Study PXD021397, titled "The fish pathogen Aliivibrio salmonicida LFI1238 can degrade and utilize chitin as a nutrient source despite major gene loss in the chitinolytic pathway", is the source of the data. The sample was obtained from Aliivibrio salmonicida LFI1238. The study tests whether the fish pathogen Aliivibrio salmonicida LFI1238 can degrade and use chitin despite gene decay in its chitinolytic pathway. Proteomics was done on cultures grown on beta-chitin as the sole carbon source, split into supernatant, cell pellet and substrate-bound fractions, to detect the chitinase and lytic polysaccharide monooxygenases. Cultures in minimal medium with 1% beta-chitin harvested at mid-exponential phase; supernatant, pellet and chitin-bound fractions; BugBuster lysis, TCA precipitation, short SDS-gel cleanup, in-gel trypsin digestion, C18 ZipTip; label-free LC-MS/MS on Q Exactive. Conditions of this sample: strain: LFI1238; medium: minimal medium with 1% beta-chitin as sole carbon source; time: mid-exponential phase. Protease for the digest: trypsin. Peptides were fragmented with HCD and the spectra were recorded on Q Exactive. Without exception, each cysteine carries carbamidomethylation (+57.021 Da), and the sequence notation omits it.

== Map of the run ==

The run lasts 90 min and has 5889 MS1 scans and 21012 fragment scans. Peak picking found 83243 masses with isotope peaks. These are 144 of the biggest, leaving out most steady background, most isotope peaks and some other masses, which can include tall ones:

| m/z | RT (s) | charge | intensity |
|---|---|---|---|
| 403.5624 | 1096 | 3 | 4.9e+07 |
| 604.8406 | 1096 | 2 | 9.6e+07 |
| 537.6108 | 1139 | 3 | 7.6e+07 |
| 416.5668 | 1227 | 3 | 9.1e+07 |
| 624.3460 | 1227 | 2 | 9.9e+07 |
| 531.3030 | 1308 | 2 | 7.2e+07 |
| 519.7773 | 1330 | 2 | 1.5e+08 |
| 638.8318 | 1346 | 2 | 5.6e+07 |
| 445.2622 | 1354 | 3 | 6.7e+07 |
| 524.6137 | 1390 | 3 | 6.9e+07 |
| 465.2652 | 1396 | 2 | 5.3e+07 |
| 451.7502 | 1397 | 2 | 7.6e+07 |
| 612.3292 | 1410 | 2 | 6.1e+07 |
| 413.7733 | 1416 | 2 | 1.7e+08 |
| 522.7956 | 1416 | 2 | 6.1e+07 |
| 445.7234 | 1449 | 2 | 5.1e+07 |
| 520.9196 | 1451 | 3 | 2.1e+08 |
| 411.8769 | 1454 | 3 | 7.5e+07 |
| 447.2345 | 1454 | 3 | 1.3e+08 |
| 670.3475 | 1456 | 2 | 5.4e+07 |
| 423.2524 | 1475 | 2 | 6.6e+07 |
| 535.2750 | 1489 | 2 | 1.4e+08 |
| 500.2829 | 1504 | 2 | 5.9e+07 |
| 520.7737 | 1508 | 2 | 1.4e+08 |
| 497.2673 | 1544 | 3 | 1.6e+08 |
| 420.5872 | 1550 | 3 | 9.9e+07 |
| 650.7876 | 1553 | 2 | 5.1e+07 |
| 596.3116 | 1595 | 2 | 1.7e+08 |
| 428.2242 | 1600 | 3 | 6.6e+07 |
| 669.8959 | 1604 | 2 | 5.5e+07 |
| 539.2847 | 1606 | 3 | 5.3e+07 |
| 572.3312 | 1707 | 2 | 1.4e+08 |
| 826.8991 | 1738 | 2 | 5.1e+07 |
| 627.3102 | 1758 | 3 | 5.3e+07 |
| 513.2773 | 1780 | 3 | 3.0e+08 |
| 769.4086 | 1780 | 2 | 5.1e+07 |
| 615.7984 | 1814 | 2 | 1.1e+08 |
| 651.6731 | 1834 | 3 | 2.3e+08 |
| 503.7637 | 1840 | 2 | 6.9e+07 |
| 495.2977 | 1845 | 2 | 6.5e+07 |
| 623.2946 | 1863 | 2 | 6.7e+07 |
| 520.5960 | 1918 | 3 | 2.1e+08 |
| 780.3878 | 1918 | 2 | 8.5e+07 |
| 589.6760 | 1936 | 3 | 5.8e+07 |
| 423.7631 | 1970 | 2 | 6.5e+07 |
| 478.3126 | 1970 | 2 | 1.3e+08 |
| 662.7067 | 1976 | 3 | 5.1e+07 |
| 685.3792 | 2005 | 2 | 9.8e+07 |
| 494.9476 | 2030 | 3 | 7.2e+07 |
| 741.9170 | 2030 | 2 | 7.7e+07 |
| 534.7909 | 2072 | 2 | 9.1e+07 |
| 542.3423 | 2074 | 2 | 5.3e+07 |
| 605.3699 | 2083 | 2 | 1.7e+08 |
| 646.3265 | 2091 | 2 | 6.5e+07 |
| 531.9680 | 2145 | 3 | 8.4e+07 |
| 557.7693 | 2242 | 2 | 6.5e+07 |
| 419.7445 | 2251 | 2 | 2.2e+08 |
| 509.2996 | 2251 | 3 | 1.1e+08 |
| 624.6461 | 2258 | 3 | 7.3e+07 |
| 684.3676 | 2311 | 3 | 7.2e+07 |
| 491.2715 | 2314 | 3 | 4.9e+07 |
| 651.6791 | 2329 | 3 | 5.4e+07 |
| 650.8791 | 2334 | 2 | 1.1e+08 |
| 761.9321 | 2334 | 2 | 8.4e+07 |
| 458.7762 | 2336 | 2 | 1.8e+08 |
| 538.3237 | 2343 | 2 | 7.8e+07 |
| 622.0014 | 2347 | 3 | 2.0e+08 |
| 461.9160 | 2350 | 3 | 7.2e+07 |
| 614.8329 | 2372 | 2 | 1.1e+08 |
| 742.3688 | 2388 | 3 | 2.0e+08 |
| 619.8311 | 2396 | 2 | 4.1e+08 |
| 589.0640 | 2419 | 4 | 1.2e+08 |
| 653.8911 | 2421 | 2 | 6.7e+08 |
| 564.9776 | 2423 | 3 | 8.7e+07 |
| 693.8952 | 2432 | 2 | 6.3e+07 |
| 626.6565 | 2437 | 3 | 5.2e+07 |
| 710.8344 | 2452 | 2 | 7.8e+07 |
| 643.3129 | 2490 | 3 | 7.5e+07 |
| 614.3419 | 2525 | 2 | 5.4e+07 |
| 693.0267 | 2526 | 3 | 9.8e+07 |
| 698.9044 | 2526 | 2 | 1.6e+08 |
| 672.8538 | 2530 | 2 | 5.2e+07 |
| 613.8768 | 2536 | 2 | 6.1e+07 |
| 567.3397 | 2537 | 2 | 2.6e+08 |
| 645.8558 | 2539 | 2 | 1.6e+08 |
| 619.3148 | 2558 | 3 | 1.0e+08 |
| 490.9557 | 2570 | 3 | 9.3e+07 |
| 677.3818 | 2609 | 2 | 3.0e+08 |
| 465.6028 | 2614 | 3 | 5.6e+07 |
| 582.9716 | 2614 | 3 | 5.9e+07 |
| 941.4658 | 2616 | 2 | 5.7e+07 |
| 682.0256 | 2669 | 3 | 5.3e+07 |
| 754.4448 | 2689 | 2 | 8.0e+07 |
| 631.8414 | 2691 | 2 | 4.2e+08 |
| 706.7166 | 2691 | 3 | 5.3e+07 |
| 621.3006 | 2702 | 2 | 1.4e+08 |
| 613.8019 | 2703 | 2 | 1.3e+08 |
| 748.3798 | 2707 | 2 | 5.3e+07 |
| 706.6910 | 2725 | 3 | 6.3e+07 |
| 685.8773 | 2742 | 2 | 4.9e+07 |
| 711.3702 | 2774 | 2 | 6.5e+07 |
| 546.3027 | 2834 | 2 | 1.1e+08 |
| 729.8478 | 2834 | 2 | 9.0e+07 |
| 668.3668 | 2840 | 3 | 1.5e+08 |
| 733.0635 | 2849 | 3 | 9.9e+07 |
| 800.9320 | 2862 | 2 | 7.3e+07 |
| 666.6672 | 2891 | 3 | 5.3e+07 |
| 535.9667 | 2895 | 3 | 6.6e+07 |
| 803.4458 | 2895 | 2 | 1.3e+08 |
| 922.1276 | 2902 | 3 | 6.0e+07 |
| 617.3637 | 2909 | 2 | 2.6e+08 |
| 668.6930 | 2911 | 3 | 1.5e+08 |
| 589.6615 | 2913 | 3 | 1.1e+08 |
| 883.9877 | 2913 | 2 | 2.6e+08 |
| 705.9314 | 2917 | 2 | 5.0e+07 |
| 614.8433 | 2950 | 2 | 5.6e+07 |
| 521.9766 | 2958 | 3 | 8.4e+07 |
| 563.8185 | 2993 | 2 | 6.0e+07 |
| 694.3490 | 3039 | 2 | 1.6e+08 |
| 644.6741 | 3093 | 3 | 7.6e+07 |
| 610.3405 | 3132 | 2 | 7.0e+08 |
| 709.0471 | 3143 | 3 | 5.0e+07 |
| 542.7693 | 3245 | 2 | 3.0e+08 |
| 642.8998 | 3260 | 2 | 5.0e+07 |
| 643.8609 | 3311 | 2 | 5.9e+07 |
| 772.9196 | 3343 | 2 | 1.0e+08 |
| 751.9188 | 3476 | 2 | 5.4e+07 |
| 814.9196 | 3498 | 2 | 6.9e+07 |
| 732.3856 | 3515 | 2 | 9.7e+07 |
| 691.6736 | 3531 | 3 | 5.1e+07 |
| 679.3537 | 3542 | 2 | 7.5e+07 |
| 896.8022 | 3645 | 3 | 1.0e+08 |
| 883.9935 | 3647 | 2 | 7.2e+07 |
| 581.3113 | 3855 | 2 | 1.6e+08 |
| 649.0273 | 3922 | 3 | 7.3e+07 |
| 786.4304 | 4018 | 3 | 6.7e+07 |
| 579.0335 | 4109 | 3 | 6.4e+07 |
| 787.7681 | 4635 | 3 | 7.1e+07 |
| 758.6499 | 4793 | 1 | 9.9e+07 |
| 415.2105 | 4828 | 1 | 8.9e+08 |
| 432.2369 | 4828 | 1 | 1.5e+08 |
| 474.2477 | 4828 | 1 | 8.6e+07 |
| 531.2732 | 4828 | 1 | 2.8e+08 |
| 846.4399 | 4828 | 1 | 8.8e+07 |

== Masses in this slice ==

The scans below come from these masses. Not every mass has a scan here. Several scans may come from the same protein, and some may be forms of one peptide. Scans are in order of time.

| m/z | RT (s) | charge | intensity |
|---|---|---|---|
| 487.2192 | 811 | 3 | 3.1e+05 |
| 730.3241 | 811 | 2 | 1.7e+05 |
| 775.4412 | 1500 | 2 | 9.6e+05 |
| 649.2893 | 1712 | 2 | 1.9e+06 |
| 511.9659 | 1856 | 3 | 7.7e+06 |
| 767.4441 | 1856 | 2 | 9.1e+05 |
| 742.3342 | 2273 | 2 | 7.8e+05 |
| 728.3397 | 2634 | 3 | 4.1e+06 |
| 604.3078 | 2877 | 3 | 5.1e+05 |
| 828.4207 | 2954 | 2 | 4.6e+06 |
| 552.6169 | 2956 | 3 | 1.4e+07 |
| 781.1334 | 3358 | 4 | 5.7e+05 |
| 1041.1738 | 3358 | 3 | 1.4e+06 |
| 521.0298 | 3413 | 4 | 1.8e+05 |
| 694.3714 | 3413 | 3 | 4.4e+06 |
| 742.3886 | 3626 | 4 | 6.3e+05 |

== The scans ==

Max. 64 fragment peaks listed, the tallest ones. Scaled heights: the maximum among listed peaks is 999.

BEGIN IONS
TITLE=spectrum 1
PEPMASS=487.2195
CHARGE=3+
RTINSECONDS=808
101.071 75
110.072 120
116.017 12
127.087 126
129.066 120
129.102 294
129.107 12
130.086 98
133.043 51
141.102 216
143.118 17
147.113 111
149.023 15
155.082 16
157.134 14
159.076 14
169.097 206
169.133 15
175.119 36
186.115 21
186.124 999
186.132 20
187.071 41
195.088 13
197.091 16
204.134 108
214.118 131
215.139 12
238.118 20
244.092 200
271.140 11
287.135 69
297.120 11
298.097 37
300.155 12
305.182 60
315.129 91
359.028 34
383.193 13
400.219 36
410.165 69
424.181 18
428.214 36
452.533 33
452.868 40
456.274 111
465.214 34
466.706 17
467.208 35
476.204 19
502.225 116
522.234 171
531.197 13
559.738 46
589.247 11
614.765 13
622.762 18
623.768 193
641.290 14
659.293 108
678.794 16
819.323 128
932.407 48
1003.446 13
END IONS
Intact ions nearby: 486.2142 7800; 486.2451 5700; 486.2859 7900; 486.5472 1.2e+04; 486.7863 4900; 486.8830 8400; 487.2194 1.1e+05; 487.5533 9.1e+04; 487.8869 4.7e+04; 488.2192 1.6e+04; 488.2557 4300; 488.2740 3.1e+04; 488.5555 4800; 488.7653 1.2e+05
Putative peptide: NVGADALCHGCTGK (confident, 99%)
Annotation:
* 101.071 = int. GA-CO
* 110.072 = imm H
* 129.066 = int. GA
* 129.102 = y1-H2O
* 130.086 = y1-NH3
* 133.043 = imm C(cam)
* 147.113 = y1
* 159.076 = int. TG
* 186.124 = a2
* 187.071 = int. AD
* 195.088 = int. HG
* 197.091 = b2-NH3
* 204.134 = y2
* 214.118 = b2
* 244.092 = int. GAD
* 271.140 = b3
* 298.097 = int. CH
* 300.155 = int. DAL
* 305.182 = y3
* 315.129 = int. GADA
* 410.165 = y7++
* 465.214 = y4
* 466.706 = y8++
* 502.225 = y9++
* 522.234 = y5
* 559.738 = y10++
* 614.765 = y12-H2O++
* 623.768 = y12++
* 659.293 = y6
* 819.323 = y7
* 932.407 = y8
* 1003.446 = y9

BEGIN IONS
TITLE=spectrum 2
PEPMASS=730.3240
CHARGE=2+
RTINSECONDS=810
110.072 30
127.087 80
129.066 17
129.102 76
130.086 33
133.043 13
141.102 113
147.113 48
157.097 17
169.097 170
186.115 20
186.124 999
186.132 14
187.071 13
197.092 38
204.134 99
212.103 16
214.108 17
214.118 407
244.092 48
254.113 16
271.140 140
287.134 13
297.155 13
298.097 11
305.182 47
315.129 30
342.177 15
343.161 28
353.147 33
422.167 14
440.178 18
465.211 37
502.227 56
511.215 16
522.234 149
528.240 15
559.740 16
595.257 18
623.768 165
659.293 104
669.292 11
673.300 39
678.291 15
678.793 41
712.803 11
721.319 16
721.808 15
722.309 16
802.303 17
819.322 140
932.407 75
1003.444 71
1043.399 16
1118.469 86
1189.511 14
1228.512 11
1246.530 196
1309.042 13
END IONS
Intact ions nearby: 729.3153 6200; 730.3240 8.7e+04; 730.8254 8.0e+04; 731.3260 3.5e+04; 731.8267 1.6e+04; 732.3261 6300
The same neutral mass as scan 1, at another charge and at about the same time. Shared peaks include that scan's y5, y6, y7, y8, y9, y9++, y10++ and y12++.
Putative peptide: NVGADALCHGCTGK (confident, 99%)
Annotation:
* 110.072 = imm H
* 129.066 = int. GA
* 129.102 = y1-H2O
* 130.086 = y1-NH3
* 133.043 = imm C(cam)
* 147.113 = y1
* 157.097 = int. VG
* 186.124 = a2
* 187.071 = int. AD
* 197.092 = b2-NH3
* 204.134 = y2
* 214.118 = b2
* 244.092 = int. GAD
* 254.113 = b3-NH3
* 271.140 = b3
* 298.097 = int. CH
* 305.182 = y3
* 315.129 = int. GADA
* 342.177 = b4
* 343.161 = int. VGAD
* 440.178 = b5-NH3
* 465.211 = y4
* 502.227 = y9++
* 511.215 = b6-NH3
* 522.234 = y5
* 528.240 = b6
* 559.740 = y10++
* 595.257 = y11++
* 623.768 = y12++
* 659.293 = y6
* 673.300 = y13++
* 721.319 = prec-H2O++
* 721.808 = prec-NH3++
* 722.309 = prec-NH3++ 13C
* 802.303 = y7-NH3
* 819.322 = y7
* 932.407 = y8
* 1003.444 = y9
* 1118.469 = y10
* 1189.511 = y11
* 1228.512 = y12-H2O
* 1246.530 = y12

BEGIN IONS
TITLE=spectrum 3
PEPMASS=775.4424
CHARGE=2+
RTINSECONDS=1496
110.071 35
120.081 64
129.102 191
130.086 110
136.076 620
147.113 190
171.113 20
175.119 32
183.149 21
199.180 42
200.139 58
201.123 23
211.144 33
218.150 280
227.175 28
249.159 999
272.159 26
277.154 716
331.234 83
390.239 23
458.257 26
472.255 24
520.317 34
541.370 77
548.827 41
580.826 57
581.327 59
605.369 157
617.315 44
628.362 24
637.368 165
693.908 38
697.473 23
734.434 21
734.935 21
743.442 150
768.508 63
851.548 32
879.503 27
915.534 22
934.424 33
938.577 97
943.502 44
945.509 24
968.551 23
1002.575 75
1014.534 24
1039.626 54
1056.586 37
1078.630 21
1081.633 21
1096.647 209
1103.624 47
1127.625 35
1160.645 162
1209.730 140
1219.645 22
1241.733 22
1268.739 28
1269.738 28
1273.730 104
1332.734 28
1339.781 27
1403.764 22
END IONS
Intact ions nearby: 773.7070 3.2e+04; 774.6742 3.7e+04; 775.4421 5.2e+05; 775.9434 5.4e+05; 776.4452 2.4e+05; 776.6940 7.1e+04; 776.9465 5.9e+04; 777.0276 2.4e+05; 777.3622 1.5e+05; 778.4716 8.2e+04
Putative peptide: YLLGTSM[+15.9949]ARPIIAK (confident, 99%)
Annotation:
* 129.102 = y1-H2O
* 130.086 = y1-NH3
* 136.076 = imm Y
* 147.113 = y1
* 171.113 = int. LG
* 183.149 = int. PI-CO
* 199.180 = int. LL-CO
* 200.139 = y2-H2O
* 201.123 = y2-NH3
* 211.144 = int. PI
* 218.150 = y2
* 227.175 = int. LL
* 249.159 = a2
* 272.159 = int. LGT
* 277.154 = b2
* 331.234 = y3
* 390.239 = b3
* 541.370 = y5
* 548.827 = y11-CH4SO++
* 580.826 = y11++
* 581.327 = y11++ 13C
* 605.369 = y12-CH4SO++
* 628.362 = y12-H2O++
* 637.368 = y12++
* 693.908 = y13++
* 697.473 = y6
* 743.442 = prec-CH4SO++
* 768.508 = y7
* 851.548 = y8-CH4SO
* 938.577 = y9-CH4SO
* 945.509 = b9-CH4SO
* 1002.575 = y9
* 1039.626 = y10-CH4SO
* 1096.647 = y11-CH4SO
* 1103.624 = y10
* 1160.645 = y11
* 1209.730 = y12-CH4SO
* 1219.645 = b11
* 1268.739 = b12-CH4SO
* 1269.738 = b12-CH4SO 13C
* 1273.730 = y12
* 1332.734 = b12
* 1339.781 = b13-CH4SO
* 1403.764 = b13

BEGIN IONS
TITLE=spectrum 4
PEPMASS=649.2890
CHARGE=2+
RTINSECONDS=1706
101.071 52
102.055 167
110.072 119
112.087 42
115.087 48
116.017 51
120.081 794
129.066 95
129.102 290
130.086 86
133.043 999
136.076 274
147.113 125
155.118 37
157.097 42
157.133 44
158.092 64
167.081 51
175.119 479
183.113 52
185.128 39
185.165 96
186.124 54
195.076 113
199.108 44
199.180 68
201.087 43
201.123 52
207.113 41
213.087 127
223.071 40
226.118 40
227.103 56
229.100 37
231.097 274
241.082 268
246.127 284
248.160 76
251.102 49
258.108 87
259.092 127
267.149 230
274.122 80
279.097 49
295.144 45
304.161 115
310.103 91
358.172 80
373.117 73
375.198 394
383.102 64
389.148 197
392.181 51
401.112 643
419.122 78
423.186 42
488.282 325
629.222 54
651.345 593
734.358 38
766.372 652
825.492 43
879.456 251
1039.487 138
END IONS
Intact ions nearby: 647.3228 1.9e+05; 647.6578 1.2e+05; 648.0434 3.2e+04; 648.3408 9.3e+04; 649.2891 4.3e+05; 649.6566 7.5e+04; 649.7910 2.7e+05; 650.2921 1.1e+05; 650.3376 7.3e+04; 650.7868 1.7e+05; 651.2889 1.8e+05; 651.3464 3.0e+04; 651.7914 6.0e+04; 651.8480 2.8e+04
Putative peptide: EECLDYLAER (confident, 99%)
Annotation:
* 102.055 = a1
* 112.087 = imm R-NH3
* 133.043 = imm C(cam)
* 136.076 = imm Y
* 157.133 = int. LA-CO
* 158.092 = y1-NH3
* 175.119 = y1
* 185.128 = int. LA
* 201.087 = int. AE
* 231.097 = a2
* 241.082 = b2-H2O
* 246.127 = int. CL-CO
* 251.102 = int. DY-CO
* 259.092 = b2
* 274.122 = int. CL
* 279.097 = int. DY
* 304.161 = y2
* 358.172 = y3-NH3
* 375.198 = y3
* 389.148 = int. CLD
* 392.181 = int. LDY
* 401.112 = b3-H2O
* 419.122 = b3
* 488.282 = y4
* 629.222 = b5-H2O
* 651.345 = y5
* 766.372 = y6
* 879.456 = y7
* 1039.487 = y8

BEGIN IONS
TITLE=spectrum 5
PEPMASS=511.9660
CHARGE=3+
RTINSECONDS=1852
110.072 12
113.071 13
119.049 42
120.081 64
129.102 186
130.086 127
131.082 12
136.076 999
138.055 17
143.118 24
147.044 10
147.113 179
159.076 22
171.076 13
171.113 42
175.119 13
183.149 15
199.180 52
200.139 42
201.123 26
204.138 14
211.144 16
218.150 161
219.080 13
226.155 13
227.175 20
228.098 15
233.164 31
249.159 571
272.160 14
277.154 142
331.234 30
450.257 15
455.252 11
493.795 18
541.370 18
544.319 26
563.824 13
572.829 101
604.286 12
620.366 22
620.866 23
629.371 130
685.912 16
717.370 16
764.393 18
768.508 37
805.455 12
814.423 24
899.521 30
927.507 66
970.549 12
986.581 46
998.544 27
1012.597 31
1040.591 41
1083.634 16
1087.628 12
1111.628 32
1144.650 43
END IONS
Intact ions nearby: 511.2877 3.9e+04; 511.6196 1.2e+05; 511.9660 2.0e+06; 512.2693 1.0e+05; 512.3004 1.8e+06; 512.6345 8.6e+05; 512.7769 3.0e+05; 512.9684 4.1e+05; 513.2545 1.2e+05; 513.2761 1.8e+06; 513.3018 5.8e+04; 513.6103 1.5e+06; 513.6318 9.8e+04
Relative to scan 3, the neutral mass is about 15.99 Da lighter. Shared peaks include that scan's b2, y1, y2, y3, y5 and y7. Moved by the same mass, divided by the ion's charge: scan 3's y9 to 986.581, y10 to 1087.628, y11 to 1144.650, y11++ to 572.829, y12++ to 629.371.
Putative peptide: YLLGTSMARPIIAK (confident, 99%)
Annotation:
* 129.102 = y1-H2O
* 130.086 = y1-NH3
* 131.082 = int. GT-CO
* 136.076 = imm Y
* 143.118 = int. LG-CO
* 147.113 = y1
* 159.076 = int. GT
* 171.113 = int. LG
* 183.149 = int. PI-CO
* 199.180 = int. LL-CO
* 200.139 = y2-H2O
* 201.123 = y2-NH3
* 211.144 = int. PI
* 218.150 = y2
* 219.080 = int. SM
* 227.175 = int. LL
* 249.159 = a2
* 272.160 = int. LGT
* 277.154 = b2
* 331.234 = y3
* 493.795 = y9++
* 541.370 = y5
* 544.319 = y10++
* 563.824 = y11-H2O++
* 572.829 = y11++
* 620.366 = y12-H2O++
* 620.866 = y12-H2O++ 13C
* 629.371 = y12++
* 685.912 = y13++
* 768.508 = y7
* 986.581 = y9
* 1087.628 = y10
* 1144.650 = y11

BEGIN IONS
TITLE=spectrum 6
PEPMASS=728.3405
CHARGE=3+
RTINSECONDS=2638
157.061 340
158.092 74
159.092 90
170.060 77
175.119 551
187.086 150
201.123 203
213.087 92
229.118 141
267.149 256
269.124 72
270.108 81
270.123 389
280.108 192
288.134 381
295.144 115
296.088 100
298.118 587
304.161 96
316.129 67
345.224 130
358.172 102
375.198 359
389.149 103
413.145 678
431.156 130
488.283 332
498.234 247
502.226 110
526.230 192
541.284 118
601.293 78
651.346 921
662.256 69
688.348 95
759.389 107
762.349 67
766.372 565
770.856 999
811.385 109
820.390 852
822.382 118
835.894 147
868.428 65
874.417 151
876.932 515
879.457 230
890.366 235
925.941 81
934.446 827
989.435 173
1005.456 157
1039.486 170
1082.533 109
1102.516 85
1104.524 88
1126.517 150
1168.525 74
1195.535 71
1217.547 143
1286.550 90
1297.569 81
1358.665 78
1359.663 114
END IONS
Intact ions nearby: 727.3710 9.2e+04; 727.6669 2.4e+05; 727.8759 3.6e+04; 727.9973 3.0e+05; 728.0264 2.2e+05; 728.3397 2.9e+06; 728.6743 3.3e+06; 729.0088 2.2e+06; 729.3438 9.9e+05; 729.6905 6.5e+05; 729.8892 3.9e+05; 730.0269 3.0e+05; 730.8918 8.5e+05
Relative to scan 4, the neutral mass is about 885.44 Da heavier. Shared peaks include that scan's y1, y2, y3, y4, y5, y6, y7 and y8.
Putative peptide: EWDLVSREECLDYLAER (confident, 99%)
Annotation:
* 158.092 = y1-NH3
* 159.092 = imm W
* 175.119 = y1
* 201.123 = int. DL-CO
* 229.118 = int. DL
* 288.134 = a2
* 298.118 = b2-H2O
* 304.161 = y2
* 316.129 = b2
* 358.172 = y3-NH3
* 375.198 = y3
* 389.149 = int. CLD
* 413.145 = b3-H2O
* 431.156 = b3
* 488.283 = y4
* 502.226 = int. SREE
* 526.230 = b4-H2O
* 651.346 = y5
* 762.349 = y12-NH3++
* 766.372 = y6
* 770.856 = y12++
* 811.385 = y13-H2O++
* 820.390 = y13++
* 868.428 = b7-H2O
* 876.932 = y14++
* 879.457 = y7
* 925.941 = y15-NH3++
* 934.446 = y15++
* 1039.486 = y8
* 1126.517 = b9-H2O
* 1168.525 = y9
* 1286.550 = b10-H2O
* 1297.569 = y10

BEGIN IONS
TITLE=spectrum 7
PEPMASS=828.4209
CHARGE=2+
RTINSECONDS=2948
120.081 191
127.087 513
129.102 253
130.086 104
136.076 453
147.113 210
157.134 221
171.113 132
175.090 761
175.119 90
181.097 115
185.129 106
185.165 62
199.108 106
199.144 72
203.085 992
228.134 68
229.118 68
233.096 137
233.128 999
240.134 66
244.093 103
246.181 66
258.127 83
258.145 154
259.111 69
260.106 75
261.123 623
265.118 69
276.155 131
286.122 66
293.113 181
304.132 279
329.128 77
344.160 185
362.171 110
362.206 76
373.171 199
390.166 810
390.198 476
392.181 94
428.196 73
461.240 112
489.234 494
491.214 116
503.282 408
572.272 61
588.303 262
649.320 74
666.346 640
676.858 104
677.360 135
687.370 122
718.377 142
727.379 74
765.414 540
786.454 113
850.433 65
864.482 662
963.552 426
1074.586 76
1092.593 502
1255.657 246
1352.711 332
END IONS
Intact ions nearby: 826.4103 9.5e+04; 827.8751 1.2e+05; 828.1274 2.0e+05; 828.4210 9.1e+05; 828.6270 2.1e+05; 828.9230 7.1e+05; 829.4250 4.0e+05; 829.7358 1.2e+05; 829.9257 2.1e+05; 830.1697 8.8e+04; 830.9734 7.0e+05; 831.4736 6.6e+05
Putative peptide: AMTPYEVVVYLNEK (confident, 99%)
Annotation:
* 129.102 = y1-H2O
* 130.086 = y1-NH3
* 136.076 = imm Y
* 147.113 = y1
* 171.113 = int. TP-CO
* 175.090 = a2
* 181.097 = int. TP-H2O
* 199.108 = int. TP
* 199.144 = int. VV
* 203.085 = b2
* 228.134 = int. LN
* 229.118 = int. EV
* 233.096 = int. MT
* 233.128 = int. PY-CO
* 244.093 = int. NE
* 258.145 = y2-H2O
* 261.123 = int. PY
* 265.118 = int. YE-CO
* 276.155 = y2
* 286.122 = b3-H2O
* 293.113 = int. YE
* 304.132 = b3
* 344.160 = int. TPY-H2O
* 362.171 = int. TPY
* 362.206 = int. VVY
* 373.171 = y3-NH3
* 390.166 = int. PYE
* 390.198 = y3
* 392.181 = int. YEV
* 489.234 = int. PYEV
* 491.214 = int. TPYE
* 503.282 = y4
* 588.303 = int. PYEVV
* 649.320 = y5-NH3
* 666.346 = y5
* 676.858 = y11++
* 677.360 = y11++ 13C
* 687.370 = int. PYEVVV
* 718.377 = y12-H2O++
* 727.379 = y12++
* 765.414 = y6
* 864.482 = y7
* 963.552 = y8
* 1074.586 = y9-H2O
* 1092.593 = y9
* 1255.657 = y10
* 1352.711 = y11

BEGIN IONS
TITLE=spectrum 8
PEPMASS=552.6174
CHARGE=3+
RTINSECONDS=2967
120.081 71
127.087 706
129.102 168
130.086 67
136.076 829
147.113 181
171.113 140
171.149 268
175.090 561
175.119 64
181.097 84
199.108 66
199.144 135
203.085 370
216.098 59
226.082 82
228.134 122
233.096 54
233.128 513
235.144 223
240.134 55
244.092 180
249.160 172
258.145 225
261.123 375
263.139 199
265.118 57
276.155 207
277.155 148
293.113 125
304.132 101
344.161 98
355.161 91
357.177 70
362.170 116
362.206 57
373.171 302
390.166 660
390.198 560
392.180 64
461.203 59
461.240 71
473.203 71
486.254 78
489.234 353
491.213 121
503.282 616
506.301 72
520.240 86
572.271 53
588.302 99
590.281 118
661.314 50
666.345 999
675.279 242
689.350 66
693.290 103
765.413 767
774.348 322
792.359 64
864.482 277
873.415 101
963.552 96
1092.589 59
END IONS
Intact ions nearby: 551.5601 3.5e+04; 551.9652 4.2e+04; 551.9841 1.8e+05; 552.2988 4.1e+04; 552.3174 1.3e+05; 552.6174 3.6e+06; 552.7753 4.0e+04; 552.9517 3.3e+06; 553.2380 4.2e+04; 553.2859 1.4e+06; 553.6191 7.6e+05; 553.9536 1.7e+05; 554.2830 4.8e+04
The same neutral mass as scan 7, in a different charge state and at about the same time. Recurring here: that scan's y2, y3, y4, y5, y6, y7, y8 and y9.
Putative peptide: AMTPYEVVVYLNEK (confident, 99%)
Annotation:
* 129.102 = y1-H2O
* 130.086 = y1-NH3
* 136.076 = imm Y
* 147.113 = y1
* 171.113 = int. TP-CO
* 171.149 = int. VV-CO
* 175.090 = a2
* 181.097 = int. TP-H2O
* 199.108 = int. TP
* 199.144 = int. VV
* 203.085 = b2
* 216.098 = int. NE-CO
* 226.082 = int. NE-H2O
* 228.134 = int. LN
* 233.096 = int. MT
* 233.128 = int. PY-CO
* 235.144 = int. VY-CO
* 244.092 = int. NE
* 249.160 = int. YL-CO
* 258.145 = y2-H2O
* 261.123 = int. PY
* 263.139 = int. VY
* 265.118 = int. YE-CO
* 276.155 = y2
* 277.155 = int. YL
* 293.113 = int. YE
* 304.132 = b3
* 344.161 = int. TPY-H2O
* 357.177 = int. LNE
* 362.170 = int. TPY
* 362.206 = int. VVY
* 373.171 = y3-NH3
* 390.166 = int. PYE
* 390.198 = y3
* 392.180 = int. YEV
* 486.254 = y4-NH3
* 489.234 = int. PYEV
* 491.213 = int. TPYE
* 503.282 = y4
* 520.240 = int. YLNE
* 588.302 = int. PYEVV
* 666.345 = y5
* 675.279 = b6-H2O
* 693.290 = b6
* 765.413 = y6
* 774.348 = b7-H2O
* 792.359 = b7
* 864.482 = y7
* 873.415 = b8-H2O
* 963.552 = y8
* 1092.589 = y9

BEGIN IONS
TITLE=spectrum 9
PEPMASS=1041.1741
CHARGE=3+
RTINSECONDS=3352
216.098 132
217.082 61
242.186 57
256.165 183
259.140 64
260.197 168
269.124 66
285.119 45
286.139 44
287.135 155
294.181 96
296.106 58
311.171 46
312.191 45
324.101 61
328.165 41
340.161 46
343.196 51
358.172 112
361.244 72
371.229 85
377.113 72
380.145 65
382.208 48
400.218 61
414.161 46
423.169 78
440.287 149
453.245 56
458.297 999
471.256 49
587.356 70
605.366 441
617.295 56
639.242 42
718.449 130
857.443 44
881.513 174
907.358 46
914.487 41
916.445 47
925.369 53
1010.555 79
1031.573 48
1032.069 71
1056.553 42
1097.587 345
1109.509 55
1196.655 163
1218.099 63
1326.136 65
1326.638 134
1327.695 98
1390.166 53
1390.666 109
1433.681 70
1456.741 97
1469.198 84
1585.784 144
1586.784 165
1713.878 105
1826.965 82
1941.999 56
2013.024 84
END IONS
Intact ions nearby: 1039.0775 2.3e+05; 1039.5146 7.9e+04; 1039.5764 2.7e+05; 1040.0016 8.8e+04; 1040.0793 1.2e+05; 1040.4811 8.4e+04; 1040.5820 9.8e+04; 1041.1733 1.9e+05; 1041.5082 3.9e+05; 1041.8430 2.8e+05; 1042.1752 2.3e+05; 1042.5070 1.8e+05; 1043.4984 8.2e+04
Putative peptide: AIASGASECYVADLKEEMVSEYIFPTLK (confident, 99%)
Annotation:
* 216.098 = int. ASG
* 217.082 = int. SE
* 242.186 = y2-H2O
* 256.165 = b3
* 260.197 = y2
* 286.139 = int. VAD
* 287.135 = int. ASGA
* 294.181 = y5-H2O++
* 296.106 = int. CY-CO
* 312.191 = int. PTL
* 324.101 = int. CY
* 343.196 = b4
* 361.244 = y3
* 371.229 = int. LKE
* 377.113 = int. SEC
* 380.145 = int. SEY
* 382.208 = b5-H2O
* 400.218 = b5
* 423.169 = int. CYV
* 440.287 = y4-H2O
* 453.245 = b6-H2O
* 458.297 = y4
* 471.256 = b6
* 587.356 = y5-H2O
* 605.366 = y5
* 718.449 = y6
* 857.443 = y14++
* 881.513 = y7
* 1010.555 = y8
* 1056.553 = y18++
* 1097.587 = y9
* 1196.655 = y10
* 1218.099 = y20++
* 1326.136 = y22++
* 1326.638 = y22++ 13C
* 1327.695 = y11
* 1390.166 = y24++
* 1390.666 = y24++ 13C
* 1433.681 = y25++
* 1456.741 = y12
* 1469.198 = y26++
* 1585.784 = y13
* 1586.784 = y13 13C
* 1713.878 = y14
* 1826.965 = y15
* 1941.999 = y16
* 2013.024 = y17

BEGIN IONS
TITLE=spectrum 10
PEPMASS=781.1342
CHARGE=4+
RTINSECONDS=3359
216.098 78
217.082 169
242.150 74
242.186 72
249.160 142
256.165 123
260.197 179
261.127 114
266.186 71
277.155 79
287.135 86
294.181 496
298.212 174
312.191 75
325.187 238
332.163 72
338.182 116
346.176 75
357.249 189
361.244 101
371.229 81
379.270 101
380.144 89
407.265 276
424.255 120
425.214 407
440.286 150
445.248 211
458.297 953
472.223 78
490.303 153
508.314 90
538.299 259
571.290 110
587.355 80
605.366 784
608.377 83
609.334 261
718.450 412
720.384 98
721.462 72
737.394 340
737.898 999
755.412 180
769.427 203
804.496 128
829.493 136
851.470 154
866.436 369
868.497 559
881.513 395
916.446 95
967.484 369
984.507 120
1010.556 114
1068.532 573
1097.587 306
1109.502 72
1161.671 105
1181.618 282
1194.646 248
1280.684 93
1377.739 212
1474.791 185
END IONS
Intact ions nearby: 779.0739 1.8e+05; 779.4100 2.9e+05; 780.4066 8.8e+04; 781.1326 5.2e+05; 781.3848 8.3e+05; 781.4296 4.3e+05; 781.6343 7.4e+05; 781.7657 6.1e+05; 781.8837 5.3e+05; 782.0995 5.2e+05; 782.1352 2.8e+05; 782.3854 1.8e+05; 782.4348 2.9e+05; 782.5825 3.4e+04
The same neutral mass as scan 9, at another charge and at about the same time. Recurring here: that scan's y2, y3, y4, y5, y6, y7, y8 and y9.
Putative peptide: AIASGASECYVADLKEEMVSEYIFPTLK (probable, 90%)
Annotation:
* 216.098 = int. ASG
* 242.186 = y2-H2O
* 256.165 = b3
* 260.197 = y2
* 287.135 = int. ASGA
* 294.181 = y5-H2O++
* 312.191 = int. PTL
* 325.187 = b4-H2O
* 346.176 = int. FPT
* 361.244 = y3
* 371.229 = int. LKE
* 380.144 = int. SEY
* 440.286 = y4-H2O
* 458.297 = y4
* 587.355 = y5-H2O
* 605.366 = y5
* 718.450 = y6
* 881.513 = y7
* 1010.556 = y8
* 1097.587 = y9
* 1109.502 = b11
Likely also present: ALIM[+15.9949]PNLVPPVITTEQALSYR [z=3] - b3 298.212, y2 338.182, y3 425.214, b4 445.248, y4 538.299, y5 609.334, y6 737.394, b7 769.427, y7 866.436, b8 868.497, y8 967.484, y9 1068.532, b11 1161.671, y10 1181.618, y11 1280.684, y12 1377.739, y13 1474.791

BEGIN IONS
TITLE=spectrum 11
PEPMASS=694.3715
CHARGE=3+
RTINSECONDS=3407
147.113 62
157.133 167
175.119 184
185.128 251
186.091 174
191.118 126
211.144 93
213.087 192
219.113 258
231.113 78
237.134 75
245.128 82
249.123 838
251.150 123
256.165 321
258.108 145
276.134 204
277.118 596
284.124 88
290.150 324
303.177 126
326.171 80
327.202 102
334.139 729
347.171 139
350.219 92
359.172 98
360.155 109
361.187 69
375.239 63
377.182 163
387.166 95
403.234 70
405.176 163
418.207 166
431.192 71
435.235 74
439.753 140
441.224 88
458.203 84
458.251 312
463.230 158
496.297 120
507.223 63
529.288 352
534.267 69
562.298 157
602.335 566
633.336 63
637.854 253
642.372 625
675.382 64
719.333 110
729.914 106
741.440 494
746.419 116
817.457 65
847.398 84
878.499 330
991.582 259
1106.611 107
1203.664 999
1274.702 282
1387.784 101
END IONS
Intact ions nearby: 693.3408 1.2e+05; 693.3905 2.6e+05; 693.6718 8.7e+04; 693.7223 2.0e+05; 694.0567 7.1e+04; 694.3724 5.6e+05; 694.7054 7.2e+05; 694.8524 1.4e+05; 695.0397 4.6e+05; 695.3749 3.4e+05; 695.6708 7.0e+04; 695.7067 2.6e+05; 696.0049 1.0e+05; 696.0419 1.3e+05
Putative peptide: FEGAFAALAPDLHVIAPWR (confident, 99%)
Annotation:
* 157.133 = int. AL-CO
* 175.119 = y1
* 185.128 = int. AL
* 191.118 = int. AF-CO
* 213.087 = int. PD
* 219.113 = int. AF
* 237.134 = int. HV
* 249.123 = a2
* 251.150 = int. LH
* 256.165 = int. AAL
* 258.108 = int. EGA
* 276.134 = int. GAF
* 277.118 = b2
* 284.124 = int. APD
* 290.150 = int. AFA
* 326.171 = int. PDL
* 327.202 = int. AALA
* 334.139 = b3
* 347.171 = int. GAFA
* 350.219 = int. LHV
* 361.187 = int. AFAA
* 377.182 = a4
* 387.166 = b4-H2O
* 403.234 = int. FAAL
* 405.176 = b4
* 439.753 = y7++
* 441.224 = y3-NH3
* 458.251 = y3
* 463.230 = int. PDLH
* 496.297 = y8++
* 529.288 = y4
* 562.298 = int. PDLHV
* 602.335 = y10++
* 637.854 = y11++
* 642.372 = y5
* 675.382 = int. PDLHVI
* 729.914 = y13++
* 741.440 = y6
* 878.499 = y7
* 991.582 = y8
* 1106.611 = y9
* 1203.664 = y10
* 1274.702 = y11
* 1387.784 = y12

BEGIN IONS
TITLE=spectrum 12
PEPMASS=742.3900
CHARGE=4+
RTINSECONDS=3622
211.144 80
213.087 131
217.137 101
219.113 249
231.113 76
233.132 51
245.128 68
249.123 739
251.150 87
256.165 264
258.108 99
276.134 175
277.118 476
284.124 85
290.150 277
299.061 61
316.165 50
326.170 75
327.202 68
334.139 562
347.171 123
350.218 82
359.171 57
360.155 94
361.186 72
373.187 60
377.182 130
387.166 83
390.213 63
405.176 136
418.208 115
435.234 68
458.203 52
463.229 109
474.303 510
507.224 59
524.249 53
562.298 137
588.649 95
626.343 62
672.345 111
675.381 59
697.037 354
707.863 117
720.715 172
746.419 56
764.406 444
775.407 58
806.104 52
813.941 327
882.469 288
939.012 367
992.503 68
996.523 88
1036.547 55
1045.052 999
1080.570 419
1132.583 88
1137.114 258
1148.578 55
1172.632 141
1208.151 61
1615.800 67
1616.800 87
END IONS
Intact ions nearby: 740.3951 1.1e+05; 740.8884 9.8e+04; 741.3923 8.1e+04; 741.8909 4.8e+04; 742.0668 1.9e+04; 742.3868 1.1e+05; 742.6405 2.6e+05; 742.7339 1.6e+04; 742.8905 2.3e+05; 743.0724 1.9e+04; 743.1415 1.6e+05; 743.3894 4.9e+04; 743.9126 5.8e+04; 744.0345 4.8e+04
Compared with scan 11, the neutral mass is about 885.44 Da heavier. Shared peaks include scan 11's b2, b3 and b4. Shifted by that mass, divided by the ion's charge: that scan's y7++ to 882.469 (y14++ here), y8++ to 939.012 (y15++ here), y10++ to 1045.052 (y17++ here), y11++ to 1080.570 (y18++ here), y13++ to 1172.632 (y20++ here).
Putative peptide: FEGAFAALAPDLHVIAPWREWDLVSR (confident, 99%)
Annotation:
* 213.087 = int. PD
* 219.113 = int. AF
* 249.123 = a2
* 251.150 = int. LH
* 256.165 = int. AAL
* 258.108 = int. EGA
* 276.134 = int. GAF
* 277.118 = b2
* 284.124 = int. APD
* 290.150 = int. AFA
* 326.170 = int. PDL
* 327.202 = int. AALA
* 334.139 = b3
* 347.171 = int. GAFA
* 350.218 = int. LHV
* 361.186 = int. AFAA
* 377.182 = a4
* 387.166 = b4-H2O
* 405.176 = b4
* 463.229 = int. PDLH
* 474.303 = y4
* 562.298 = int. PDLHV
* 588.649 = y14+++
* 626.343 = y15+++
* 672.345 = y10++
* 675.381 = int. PDLHVI
* 697.037 = y17+++
* 707.863 = y11++
* 720.715 = y18+++
* 764.406 = y12++
* 775.407 = y6
* 813.941 = y13++
* 882.469 = y14++
* 939.012 = y15++
* 996.523 = y16++
* 1036.547 = y17-NH3++
* 1045.052 = y17++
* 1080.570 = y18++
* 1137.114 = y19++
* 1172.632 = y20++
* 1208.151 = y21++

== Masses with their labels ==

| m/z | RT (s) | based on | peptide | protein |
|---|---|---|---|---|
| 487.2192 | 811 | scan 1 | NVGADALCHGCTGK | argG |
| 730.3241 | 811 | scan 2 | NVGADALCHGCTGK | argG |
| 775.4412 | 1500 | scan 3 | YLLGTSM[+15.9949]ARPIIAK | argG |
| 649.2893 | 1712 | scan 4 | EECLDYLAER | argG |
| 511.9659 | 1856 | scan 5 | YLLGTSMARPIIAK | argG |
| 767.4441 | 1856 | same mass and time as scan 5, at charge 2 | YLLGTSMARPIIAK | argG |
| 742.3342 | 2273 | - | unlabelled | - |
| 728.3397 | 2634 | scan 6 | EWDLVSREECLDYLAER | argG |
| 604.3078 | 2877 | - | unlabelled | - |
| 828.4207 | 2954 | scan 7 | AMTPYEVVVYLNEK | argG |
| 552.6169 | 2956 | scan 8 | AMTPYEVVVYLNEK | argG |
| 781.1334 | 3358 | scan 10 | AIASGASECYVADLKEEMVSEYIFPTLK | argG |
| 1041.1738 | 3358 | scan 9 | AIASGASECYVADLKEEMVSEYIFPTLK | argG |
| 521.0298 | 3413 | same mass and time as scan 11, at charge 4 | FEGAFAALAPDLHVIAPWR | argG |
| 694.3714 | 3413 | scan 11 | FEGAFAALAPDLHVIAPWR | argG |
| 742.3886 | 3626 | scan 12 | FEGAFAALAPDLHVIAPWREWDLVSR | argG |

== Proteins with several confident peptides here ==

- Scans 1, 2, 3, 4, 5, 6, 7, 8, 9, 10, 11 and 12: 8 peptides of Argininosuccinate synthase (argG, B6EMN8). These scans cover residues 56-83, 92-105, 113-126, 133-168 and 240-253 of its 403 residues.